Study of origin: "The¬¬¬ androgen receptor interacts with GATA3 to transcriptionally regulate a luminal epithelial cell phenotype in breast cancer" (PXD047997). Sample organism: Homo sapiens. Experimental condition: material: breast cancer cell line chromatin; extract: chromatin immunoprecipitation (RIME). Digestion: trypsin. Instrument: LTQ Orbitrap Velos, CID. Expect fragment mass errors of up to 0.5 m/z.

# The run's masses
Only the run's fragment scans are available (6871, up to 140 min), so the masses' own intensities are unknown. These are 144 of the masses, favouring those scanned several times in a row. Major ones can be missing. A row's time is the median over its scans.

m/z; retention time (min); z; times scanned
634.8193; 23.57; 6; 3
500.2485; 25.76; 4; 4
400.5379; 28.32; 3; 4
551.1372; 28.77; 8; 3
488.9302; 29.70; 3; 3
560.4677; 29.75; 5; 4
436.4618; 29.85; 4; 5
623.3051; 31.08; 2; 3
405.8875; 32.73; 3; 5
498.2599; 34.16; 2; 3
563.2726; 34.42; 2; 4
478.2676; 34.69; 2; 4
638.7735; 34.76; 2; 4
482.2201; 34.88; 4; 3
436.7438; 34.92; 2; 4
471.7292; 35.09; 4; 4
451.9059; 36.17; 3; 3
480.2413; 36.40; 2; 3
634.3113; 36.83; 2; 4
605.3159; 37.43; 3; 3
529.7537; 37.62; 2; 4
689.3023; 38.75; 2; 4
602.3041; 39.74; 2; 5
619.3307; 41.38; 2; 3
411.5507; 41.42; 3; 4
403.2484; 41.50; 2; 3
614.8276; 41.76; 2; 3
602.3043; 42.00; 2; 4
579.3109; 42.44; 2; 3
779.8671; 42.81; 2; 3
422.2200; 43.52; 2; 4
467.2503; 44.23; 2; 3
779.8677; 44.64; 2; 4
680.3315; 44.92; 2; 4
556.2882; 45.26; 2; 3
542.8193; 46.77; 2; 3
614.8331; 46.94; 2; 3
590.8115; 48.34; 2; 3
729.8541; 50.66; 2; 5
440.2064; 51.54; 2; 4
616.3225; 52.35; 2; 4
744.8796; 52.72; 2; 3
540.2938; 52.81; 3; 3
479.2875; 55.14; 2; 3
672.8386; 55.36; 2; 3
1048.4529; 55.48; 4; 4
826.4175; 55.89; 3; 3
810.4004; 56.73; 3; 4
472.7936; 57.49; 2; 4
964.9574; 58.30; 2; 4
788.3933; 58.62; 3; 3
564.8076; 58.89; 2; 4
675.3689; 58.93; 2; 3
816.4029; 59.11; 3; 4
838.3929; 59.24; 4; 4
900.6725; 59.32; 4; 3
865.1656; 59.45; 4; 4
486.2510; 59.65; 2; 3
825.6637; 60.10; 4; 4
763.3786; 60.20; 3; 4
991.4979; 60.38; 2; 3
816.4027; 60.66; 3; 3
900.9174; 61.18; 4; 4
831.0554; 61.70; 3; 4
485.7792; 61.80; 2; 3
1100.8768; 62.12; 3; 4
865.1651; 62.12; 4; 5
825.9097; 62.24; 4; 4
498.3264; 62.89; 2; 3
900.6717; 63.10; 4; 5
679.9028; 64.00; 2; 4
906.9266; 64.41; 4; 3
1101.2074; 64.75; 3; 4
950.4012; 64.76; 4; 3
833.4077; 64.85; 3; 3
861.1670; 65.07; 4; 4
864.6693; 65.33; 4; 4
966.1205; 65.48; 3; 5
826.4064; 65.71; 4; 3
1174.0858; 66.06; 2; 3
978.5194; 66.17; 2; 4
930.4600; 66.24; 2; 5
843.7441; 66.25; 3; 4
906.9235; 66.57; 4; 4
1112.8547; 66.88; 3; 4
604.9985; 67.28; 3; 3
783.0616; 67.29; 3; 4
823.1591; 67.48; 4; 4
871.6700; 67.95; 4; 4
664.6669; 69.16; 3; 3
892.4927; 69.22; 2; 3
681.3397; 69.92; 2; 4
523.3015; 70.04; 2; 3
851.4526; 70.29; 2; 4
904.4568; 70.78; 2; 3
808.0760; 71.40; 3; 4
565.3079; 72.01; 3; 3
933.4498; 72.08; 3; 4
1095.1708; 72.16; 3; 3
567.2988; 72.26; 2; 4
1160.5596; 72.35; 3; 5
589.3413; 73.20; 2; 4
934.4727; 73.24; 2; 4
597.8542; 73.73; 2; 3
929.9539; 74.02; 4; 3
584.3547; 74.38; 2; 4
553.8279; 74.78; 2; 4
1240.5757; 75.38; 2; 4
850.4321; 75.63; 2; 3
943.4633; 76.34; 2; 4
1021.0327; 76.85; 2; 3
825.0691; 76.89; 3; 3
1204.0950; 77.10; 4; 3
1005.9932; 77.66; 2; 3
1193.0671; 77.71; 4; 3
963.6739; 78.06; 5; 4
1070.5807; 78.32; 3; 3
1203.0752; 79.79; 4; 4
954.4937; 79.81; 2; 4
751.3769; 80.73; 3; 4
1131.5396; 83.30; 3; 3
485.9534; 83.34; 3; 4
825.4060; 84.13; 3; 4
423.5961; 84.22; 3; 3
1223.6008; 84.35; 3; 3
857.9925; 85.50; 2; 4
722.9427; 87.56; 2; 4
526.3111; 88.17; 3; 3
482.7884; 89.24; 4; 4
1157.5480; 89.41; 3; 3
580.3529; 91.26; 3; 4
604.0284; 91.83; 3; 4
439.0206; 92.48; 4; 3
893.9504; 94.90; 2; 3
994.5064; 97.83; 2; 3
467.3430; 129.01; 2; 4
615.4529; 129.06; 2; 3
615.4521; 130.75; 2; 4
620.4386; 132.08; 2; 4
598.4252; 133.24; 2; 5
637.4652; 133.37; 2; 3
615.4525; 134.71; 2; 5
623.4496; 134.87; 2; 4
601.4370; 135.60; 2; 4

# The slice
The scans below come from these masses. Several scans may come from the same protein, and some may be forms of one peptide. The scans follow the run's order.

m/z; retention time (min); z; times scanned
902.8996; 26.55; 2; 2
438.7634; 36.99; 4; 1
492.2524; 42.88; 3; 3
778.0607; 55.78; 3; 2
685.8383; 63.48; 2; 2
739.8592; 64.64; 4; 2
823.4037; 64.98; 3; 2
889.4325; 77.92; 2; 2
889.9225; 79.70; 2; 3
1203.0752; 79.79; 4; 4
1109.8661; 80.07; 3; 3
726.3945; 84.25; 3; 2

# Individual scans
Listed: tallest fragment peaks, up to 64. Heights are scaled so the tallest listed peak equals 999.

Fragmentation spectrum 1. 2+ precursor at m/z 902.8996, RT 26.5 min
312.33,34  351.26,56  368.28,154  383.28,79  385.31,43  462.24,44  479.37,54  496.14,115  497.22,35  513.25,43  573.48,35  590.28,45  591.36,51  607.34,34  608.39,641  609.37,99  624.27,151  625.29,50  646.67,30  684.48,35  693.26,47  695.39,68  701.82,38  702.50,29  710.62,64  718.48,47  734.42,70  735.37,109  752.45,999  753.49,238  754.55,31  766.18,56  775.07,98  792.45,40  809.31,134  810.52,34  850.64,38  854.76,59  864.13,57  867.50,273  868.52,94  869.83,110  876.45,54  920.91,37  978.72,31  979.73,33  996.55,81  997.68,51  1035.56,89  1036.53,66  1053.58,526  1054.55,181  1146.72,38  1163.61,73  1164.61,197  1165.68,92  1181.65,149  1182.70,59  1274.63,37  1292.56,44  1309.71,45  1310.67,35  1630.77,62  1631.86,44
Match: (pyro)-QQQQQQGEDGSPQAHR
Probability: 0.99
Source protein: Androgen receptor (AR, P10275)
Interpreted peaks: y2 = 312.33, b3-NH3 = 351.26, b3 = 368.28, y3 = 383.28, b4-NH3 = 479.37, b4 = 496.14, b4 iso1 = 497.22, b5-NH3 = 607.34, y5 = 608.39, y5 iso1 = 609.37, b5 = 624.27, b5 iso1 = 625.29, y6 = 695.39, b6-NH3 = 735.37, y7 or b6 = 752.45, b7-NH3 = 792.45, b7 = 809.31, y8 = 867.50, y8 iso1 = 868.52, y9 = 996.55, y9 iso1 = 997.68, y10-H2O or b9-H2O = 1035.56, y10 = 1053.58, y10 iso1 = 1054.55, y11-H2O = 1163.61, y11-NH3 = 1164.61, y11-NH3 iso1 = 1165.68, y11 = 1181.65, y11 iso1 = 1182.70, y12-NH3 = 1292.56, y12 = 1309.71, y12 iso1 = 1310.67, b15 = 1630.77, b15 iso1 = 1631.86

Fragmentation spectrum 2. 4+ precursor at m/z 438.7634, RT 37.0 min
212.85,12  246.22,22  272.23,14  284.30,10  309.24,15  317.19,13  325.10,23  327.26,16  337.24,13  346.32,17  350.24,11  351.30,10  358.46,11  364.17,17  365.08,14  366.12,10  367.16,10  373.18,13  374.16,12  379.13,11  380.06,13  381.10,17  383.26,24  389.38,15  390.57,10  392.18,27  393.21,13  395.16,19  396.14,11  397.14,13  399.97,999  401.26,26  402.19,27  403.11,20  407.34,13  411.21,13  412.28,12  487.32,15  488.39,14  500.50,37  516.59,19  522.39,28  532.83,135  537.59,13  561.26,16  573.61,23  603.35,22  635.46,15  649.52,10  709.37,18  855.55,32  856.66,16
Match: KALESILPTAPSAGLKR
Probability: 0.70
Other possibilities: something unlisted (0.30)
Source protein: LON peptidase N-terminal domain and RING finger protein 2 (LONRF2, Q1L5Z9), if the peptide is right
Interpreted peaks: y8 2+ = 399.97, y12-H2O 2+ = 603.35

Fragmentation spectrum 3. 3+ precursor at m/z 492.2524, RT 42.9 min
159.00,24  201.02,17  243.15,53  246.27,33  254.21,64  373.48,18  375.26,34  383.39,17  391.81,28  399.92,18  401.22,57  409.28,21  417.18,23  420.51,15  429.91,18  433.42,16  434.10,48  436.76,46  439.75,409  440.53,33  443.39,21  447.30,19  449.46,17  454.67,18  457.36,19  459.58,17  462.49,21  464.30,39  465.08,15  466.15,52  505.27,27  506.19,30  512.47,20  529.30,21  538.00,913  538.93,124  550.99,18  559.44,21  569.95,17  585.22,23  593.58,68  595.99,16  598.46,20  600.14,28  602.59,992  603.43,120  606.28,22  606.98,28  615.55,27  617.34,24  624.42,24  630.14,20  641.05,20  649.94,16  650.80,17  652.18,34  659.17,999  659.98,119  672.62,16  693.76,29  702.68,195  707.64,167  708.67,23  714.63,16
Match: ASLEN(deam)SLREVEAR
Probability: 0.90
Source protein: Keratin, type I cytoskeletal 18 (KRT18, P05783) (or a close relative)
Interpreted peaks: y2 = 246.27, y3 = 375.26, b4 = 401.22, y11 3+ = 439.75, y9 2+ = 538.00, y10 2+ = 602.59, b11 2+ = 615.55, y11 2+ = 659.17, y12 2+ = 702.68

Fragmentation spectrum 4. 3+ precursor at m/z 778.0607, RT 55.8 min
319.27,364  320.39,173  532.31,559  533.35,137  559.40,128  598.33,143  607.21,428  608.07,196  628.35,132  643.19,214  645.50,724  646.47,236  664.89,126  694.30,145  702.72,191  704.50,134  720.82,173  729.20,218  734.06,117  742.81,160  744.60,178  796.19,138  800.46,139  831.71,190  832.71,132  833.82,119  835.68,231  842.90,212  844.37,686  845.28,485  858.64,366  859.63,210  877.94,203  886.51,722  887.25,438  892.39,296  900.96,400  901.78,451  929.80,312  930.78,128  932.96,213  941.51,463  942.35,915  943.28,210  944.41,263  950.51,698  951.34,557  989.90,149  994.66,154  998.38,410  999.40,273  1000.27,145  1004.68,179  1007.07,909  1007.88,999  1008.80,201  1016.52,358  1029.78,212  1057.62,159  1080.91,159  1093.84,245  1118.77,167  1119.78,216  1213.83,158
Match: unidentified

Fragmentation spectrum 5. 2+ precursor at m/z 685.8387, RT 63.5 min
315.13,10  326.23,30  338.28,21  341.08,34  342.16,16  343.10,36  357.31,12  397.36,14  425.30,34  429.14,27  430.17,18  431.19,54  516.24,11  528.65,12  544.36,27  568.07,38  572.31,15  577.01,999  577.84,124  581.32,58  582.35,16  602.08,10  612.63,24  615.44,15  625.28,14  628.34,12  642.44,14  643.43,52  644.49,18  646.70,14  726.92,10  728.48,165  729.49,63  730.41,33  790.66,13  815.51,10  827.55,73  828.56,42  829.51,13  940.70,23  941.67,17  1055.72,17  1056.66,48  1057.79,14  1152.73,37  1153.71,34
Match: FAPDLVFNEYR
Probability: 0.99
Source protein: Androgen receptor (AR, P10275)
Interpreted peaks: y2 = 338.28, b4 = 431.19, b5 = 544.36, y9 2+ = 577.01, y4 = 581.32, y4 iso1 = 582.35, y10 2+ = 612.63, b6 = 643.43, b6 iso1 = 644.49, y5 = 728.48, y5 iso1 = 729.49, y6 = 827.55, y6 iso1 = 828.56, y7 = 940.70, y7 iso1 = 941.67, y9 = 1152.73, y9 iso1 = 1153.71

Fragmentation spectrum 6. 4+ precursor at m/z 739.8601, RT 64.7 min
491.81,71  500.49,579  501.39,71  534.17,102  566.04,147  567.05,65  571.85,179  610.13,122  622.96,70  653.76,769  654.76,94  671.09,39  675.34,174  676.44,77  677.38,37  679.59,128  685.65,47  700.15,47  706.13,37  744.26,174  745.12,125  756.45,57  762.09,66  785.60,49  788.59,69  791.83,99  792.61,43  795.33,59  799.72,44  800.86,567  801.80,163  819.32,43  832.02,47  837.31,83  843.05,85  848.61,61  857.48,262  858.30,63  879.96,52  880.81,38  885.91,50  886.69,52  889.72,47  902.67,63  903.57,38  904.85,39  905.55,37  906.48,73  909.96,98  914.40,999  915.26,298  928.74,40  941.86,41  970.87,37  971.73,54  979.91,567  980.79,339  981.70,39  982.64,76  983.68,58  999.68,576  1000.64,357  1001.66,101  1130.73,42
Match: no reliable match

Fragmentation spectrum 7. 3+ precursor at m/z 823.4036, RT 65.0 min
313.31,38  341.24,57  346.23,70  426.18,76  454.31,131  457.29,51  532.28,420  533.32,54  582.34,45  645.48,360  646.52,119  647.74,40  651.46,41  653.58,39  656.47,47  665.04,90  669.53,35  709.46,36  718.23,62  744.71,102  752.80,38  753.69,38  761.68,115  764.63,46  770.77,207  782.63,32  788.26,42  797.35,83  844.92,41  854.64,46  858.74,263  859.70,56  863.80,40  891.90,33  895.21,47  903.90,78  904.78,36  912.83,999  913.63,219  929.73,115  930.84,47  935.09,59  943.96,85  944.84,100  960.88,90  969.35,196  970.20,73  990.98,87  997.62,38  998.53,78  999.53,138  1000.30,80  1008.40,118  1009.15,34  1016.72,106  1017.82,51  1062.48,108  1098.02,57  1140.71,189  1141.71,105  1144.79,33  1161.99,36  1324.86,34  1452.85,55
Match: QNTGMGPKHLLSMYSAGYEKQK
Probability: 0.90
Source protein: T cell receptor alpha variable 7 (TRAV7, A0A075B6U4)
Interpreted peaks: y4 or b5 = 532.28, b14-H2O 2+ = 770.77, b8-NH3 = 797.35, b16 2+ = 858.74, y15 2+ = 891.90, y17 2+ or b18 2+ = 969.35

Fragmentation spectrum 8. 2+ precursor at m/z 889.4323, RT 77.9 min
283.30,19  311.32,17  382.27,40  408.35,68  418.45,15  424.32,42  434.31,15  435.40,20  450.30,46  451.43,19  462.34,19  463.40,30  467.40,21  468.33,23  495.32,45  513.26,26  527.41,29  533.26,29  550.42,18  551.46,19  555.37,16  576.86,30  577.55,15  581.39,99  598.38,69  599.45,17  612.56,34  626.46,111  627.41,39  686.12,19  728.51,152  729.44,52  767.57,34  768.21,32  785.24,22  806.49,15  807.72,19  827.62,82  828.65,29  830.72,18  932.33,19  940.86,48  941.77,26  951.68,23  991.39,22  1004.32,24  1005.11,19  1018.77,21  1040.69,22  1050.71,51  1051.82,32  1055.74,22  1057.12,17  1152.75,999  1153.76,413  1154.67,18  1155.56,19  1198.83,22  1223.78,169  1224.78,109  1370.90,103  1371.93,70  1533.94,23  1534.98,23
Relative to scan 5, the neutral mass is about 407.19 Da heavier. Shared peaks include that scan's y4, y5, y6, y9, y9 2+ and y10 2+. Shifted by that mass: scan 5's b5 to 951.68 (b8 here), b6 to 1050.71 (b9 here).
Match: MLYFAPDLVFNEYR
Probability: 0.99
Source protein: Androgen receptor (AR, P10275)
Interpreted peaks: b3 = 408.35, y3-NH3 = 450.30, y3-NH3 iso1 = 451.43, y3 = 467.40, a4 = 527.41, y9 2+ = 576.86, y4 = 581.39, a5 = 598.38, y10 2+ = 612.56, b5 = 626.46, b5 iso1 = 627.41, y5 = 728.51, y5 iso1 = 729.44, y12 2+ = 767.57, y6 = 827.62, y6 iso1 = 828.65, b8 = 951.68, b9 = 1050.71, b9 iso1 = 1051.82, y8 = 1055.74, y9 = 1152.75, y9 iso1 = 1153.76, y10 = 1223.78, y10 iso1 = 1224.78, y11 = 1370.90, y11 iso1 = 1371.93, y12 = 1533.94, y12 iso1 = 1534.98

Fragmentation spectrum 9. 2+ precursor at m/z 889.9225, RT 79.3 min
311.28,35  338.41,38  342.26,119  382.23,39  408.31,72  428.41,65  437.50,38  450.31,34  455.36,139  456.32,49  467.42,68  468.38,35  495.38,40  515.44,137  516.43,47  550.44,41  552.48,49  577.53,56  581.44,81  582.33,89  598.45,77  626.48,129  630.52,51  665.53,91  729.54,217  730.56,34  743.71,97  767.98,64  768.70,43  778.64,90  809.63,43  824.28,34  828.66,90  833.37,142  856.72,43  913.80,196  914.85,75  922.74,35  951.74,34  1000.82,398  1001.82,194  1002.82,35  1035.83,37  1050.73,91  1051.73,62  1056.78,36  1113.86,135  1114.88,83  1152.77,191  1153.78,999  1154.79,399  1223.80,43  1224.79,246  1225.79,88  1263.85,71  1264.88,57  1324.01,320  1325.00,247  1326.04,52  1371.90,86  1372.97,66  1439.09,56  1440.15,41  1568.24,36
Relative to scan 8, this peptide measures about 0.98 Da heavier. The peaks in common include scan 8's b3, b5, b8, b9, y3 and y12 2+.
Match: MLYFAPDLVFN(deam)EYR
Probability: 0.95
Source protein: Androgen receptor (AR, P10275)
Interpreted peaks: y2 = 338.41, b3 = 408.31, y3-NH3 = 450.31, y3 = 467.42, y9 2+ = 577.53, y4 = 582.33, a5 = 598.45, b5 = 626.48, y5 = 729.54, y5 iso1 = 730.56, y12 2+ = 767.98, y6 = 828.66, b8 = 951.74, b9 = 1050.73, b9 iso1 = 1051.73, y8 = 1056.78, y9 = 1153.78, y9 iso1 = 1154.79, y10 = 1224.79, y10 iso1 = 1225.79, y11 = 1371.90, y11 iso1 = 1372.97

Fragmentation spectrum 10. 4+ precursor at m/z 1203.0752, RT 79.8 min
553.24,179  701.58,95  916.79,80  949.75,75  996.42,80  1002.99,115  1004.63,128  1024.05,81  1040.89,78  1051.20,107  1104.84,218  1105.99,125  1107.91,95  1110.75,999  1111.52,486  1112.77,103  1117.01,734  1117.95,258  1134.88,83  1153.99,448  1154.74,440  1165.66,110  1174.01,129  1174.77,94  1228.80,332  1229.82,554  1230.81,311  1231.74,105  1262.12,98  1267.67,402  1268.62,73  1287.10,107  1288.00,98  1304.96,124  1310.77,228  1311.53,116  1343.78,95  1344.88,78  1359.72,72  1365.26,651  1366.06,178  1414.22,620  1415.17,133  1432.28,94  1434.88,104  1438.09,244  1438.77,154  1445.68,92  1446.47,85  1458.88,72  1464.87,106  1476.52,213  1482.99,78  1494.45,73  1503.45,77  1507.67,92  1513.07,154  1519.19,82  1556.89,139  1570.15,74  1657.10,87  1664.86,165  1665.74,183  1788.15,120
Match: not identified

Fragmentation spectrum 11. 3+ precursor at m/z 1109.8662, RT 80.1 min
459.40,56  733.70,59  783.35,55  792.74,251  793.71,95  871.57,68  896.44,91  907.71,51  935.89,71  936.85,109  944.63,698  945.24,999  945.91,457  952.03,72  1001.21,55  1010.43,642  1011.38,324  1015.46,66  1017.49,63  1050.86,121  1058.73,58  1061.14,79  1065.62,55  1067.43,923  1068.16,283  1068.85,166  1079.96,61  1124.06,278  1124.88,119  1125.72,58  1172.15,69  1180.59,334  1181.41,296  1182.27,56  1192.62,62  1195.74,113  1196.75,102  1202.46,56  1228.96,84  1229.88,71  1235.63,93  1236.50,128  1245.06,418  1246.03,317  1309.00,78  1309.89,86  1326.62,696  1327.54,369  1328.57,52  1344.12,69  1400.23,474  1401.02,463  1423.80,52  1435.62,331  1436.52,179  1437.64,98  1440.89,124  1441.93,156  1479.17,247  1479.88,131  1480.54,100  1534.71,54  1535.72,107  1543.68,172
Match: DQQSAFYEILNMPNLNEEQRN(deam)GFIQSLK
Probability: 0.75
Other possibilities: something unlisted (0.25)
Source protein: Immunoglobulin G-binding protein A (spa, P38507, Staphylococcus aureus), a common contaminant, if the peptide is right
Interpreted peaks: b4 = 459.40, y15 2+ = 896.44, y8 = 907.71, y16 2+ = 944.63, y17-H2O 2+ = 1001.21, y17 2+ = 1010.43, y18 2+ = 1067.43, b18 2+ = 1068.85, y19 2+ or b19-H2O 2+ = 1124.06, y20 2+ = 1180.59, b10 = 1195.74, b10 iso1 = 1196.75, y21-H2O 2+ = 1235.63, y21 2+ = 1245.06, y22 2+ = 1326.62, y24 2+ = 1435.62, b12 = 1440.89, y25 2+ = 1479.17, b26 2+ = 1534.71

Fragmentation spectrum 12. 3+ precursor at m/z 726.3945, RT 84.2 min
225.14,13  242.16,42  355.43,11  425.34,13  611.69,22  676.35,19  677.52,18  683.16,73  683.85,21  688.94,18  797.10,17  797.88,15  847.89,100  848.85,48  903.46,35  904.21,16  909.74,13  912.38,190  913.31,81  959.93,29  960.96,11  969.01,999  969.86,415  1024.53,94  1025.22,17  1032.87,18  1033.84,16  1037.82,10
Match: LQLETEIEALKEELLFMK
Probability: 0.99
Source protein: Keratin, type I cytoskeletal 18 (KRT18, P05783) (or a close relative)
Interpreted peaks: b2 = 242.16, y10 2+ = 611.69, y14 2+ = 847.89, y15 2+ = 912.38, y16 2+ = 969.01, y17-NH3 2+ = 1024.53

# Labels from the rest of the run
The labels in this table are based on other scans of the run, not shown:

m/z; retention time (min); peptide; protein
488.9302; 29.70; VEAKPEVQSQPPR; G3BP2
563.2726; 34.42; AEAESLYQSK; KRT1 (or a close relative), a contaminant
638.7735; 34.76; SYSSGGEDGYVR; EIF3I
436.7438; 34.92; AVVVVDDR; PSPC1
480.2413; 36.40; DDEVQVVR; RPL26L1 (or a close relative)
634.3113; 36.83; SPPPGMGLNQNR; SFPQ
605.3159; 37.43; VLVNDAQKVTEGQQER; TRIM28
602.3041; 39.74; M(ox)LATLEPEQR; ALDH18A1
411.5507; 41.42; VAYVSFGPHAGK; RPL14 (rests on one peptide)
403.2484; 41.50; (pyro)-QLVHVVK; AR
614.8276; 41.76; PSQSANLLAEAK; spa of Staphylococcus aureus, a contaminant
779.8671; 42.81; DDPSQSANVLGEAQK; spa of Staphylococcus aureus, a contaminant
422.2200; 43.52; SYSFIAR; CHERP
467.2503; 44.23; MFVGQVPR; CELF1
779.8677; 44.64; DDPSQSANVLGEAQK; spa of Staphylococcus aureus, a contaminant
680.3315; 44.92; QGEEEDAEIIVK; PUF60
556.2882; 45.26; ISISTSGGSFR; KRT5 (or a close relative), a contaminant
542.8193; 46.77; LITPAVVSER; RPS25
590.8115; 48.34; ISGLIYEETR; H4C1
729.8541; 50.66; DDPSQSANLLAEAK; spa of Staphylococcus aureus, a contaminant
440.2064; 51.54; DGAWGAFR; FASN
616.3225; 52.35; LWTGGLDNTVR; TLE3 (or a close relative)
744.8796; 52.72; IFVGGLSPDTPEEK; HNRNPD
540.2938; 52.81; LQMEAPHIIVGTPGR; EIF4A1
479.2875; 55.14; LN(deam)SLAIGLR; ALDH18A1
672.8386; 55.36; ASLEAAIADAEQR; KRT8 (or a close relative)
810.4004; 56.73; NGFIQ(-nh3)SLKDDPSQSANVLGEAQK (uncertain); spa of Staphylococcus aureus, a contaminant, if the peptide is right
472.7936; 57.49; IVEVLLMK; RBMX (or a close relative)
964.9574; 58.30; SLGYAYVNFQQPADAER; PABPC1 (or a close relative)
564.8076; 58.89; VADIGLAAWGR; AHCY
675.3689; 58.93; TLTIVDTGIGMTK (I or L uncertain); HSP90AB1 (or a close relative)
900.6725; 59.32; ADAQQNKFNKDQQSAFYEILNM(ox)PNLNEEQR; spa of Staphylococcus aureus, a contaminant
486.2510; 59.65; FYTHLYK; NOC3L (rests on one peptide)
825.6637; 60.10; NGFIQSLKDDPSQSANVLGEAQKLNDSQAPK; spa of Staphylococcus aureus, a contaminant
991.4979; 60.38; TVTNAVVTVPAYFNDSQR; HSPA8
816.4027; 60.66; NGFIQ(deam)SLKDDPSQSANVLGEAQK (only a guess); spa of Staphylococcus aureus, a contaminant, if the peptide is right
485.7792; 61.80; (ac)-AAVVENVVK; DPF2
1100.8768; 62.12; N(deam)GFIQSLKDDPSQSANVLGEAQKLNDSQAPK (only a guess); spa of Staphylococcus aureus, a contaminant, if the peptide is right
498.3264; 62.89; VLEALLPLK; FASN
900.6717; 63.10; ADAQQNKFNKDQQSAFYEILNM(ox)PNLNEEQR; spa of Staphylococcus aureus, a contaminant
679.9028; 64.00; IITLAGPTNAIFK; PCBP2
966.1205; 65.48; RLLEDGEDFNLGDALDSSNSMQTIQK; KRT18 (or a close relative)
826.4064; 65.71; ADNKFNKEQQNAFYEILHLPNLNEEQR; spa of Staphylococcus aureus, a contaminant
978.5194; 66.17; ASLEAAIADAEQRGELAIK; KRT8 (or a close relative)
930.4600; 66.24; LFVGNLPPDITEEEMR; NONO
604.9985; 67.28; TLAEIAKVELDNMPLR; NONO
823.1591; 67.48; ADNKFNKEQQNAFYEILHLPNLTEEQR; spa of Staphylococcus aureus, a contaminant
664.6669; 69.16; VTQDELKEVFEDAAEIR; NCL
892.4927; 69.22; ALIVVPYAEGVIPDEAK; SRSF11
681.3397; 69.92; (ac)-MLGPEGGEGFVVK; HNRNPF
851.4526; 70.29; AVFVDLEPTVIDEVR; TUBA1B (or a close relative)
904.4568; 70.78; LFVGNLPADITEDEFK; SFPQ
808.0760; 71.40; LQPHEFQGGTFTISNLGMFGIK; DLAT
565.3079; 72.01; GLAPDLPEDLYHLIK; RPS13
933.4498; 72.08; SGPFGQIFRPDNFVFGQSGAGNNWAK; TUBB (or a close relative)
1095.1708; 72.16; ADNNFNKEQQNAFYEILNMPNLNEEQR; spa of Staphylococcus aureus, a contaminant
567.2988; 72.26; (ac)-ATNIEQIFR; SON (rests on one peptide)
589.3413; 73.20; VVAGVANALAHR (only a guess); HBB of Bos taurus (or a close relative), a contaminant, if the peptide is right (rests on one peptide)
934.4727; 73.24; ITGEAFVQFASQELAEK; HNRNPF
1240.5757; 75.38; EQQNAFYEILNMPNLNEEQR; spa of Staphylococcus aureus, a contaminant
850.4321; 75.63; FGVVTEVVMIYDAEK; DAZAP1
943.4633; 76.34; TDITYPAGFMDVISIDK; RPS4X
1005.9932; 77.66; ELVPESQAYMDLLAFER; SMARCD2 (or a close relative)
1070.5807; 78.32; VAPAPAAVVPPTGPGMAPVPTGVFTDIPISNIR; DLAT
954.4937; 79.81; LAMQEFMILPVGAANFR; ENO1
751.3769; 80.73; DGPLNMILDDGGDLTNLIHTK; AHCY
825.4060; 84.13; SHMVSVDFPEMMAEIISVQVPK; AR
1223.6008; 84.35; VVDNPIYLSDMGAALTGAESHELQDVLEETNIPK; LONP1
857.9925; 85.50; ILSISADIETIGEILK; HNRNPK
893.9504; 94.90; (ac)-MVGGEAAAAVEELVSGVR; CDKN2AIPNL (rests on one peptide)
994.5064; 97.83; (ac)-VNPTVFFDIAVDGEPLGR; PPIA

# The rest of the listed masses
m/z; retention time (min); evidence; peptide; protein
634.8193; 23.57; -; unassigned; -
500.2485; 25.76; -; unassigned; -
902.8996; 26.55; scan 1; (pyro)-QQQQQQGEDGSPQAHR; AR
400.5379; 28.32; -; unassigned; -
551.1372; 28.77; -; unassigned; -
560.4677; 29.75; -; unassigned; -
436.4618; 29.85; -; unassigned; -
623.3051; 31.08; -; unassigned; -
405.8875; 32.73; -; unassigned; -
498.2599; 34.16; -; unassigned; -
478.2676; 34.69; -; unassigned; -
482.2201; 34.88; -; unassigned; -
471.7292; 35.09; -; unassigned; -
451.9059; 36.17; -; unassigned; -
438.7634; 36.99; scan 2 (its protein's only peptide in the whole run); KALESILPTAPSAGLKR (uncertain); LONRF2, if the peptide is right (rests on one peptide)
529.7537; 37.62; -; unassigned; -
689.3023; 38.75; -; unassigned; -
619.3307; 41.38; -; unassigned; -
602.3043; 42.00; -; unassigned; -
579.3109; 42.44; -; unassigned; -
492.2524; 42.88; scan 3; ASLEN(deam)SLREVEAR; KRT18 (or a close relative)
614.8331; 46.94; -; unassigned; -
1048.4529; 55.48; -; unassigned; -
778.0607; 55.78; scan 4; unassigned; -
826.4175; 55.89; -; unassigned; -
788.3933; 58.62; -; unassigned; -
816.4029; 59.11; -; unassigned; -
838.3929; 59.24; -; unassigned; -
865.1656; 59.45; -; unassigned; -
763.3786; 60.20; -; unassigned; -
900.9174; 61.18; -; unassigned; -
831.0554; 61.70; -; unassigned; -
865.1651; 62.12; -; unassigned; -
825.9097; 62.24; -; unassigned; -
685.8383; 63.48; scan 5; FAPDLVFNEYR; AR
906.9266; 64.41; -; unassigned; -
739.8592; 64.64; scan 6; unassigned; -
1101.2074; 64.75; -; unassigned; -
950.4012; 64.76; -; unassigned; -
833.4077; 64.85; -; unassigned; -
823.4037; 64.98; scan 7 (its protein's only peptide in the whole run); QNTGMGPKHLLSMYSAGYEKQK; TRAV7 (rests on one peptide)
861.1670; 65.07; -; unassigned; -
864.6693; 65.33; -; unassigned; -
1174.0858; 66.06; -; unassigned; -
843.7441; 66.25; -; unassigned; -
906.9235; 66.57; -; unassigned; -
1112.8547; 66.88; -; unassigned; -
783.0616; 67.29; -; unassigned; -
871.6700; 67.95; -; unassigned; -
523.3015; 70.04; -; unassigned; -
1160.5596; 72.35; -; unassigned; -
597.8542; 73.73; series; probably an ethoxylated polymer, in a series with steps of C2H4O; -
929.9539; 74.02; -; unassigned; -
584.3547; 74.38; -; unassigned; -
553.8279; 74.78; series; probably an ethoxylated polymer, in a series with steps of C2H4O; -
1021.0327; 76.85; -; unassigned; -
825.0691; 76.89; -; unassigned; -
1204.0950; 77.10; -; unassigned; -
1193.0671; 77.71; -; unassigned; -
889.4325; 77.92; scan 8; MLYFAPDLVFNEYR; AR
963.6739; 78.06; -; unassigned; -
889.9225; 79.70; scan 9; MLYFAPDLVFN(deam)EYR; AR
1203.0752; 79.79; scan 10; unassigned; -
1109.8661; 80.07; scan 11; DQQSAFYEILNMPNLNEEQRN(deam)GFIQSLK (uncertain); spa of Staphylococcus aureus, a contaminant, if the peptide is right
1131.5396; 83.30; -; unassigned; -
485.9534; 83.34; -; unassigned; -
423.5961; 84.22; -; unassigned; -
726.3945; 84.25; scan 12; LQLETEIEALKEELLFMK; KRT18 (or a close relative)
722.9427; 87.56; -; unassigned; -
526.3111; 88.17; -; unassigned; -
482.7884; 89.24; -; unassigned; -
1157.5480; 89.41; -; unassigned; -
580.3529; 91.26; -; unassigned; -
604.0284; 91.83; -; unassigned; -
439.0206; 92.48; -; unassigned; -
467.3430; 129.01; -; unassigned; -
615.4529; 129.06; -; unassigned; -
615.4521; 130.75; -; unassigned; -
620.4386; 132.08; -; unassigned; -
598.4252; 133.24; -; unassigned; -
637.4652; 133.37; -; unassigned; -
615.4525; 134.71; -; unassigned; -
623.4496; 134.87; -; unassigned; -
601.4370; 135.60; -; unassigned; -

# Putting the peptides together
- Scans 1, 5, 8 and 9: 3 peptides of Androgen receptor (AR, P10275). These scans cover residues 86-101 and 762-775 of its 920 residues.
- Scans 3 and 12: 2 peptides of Keratin, type I cytoskeletal 18 (KRT18, P05783). These scans cover residues 197-214 and 318-330 of its 430 residues.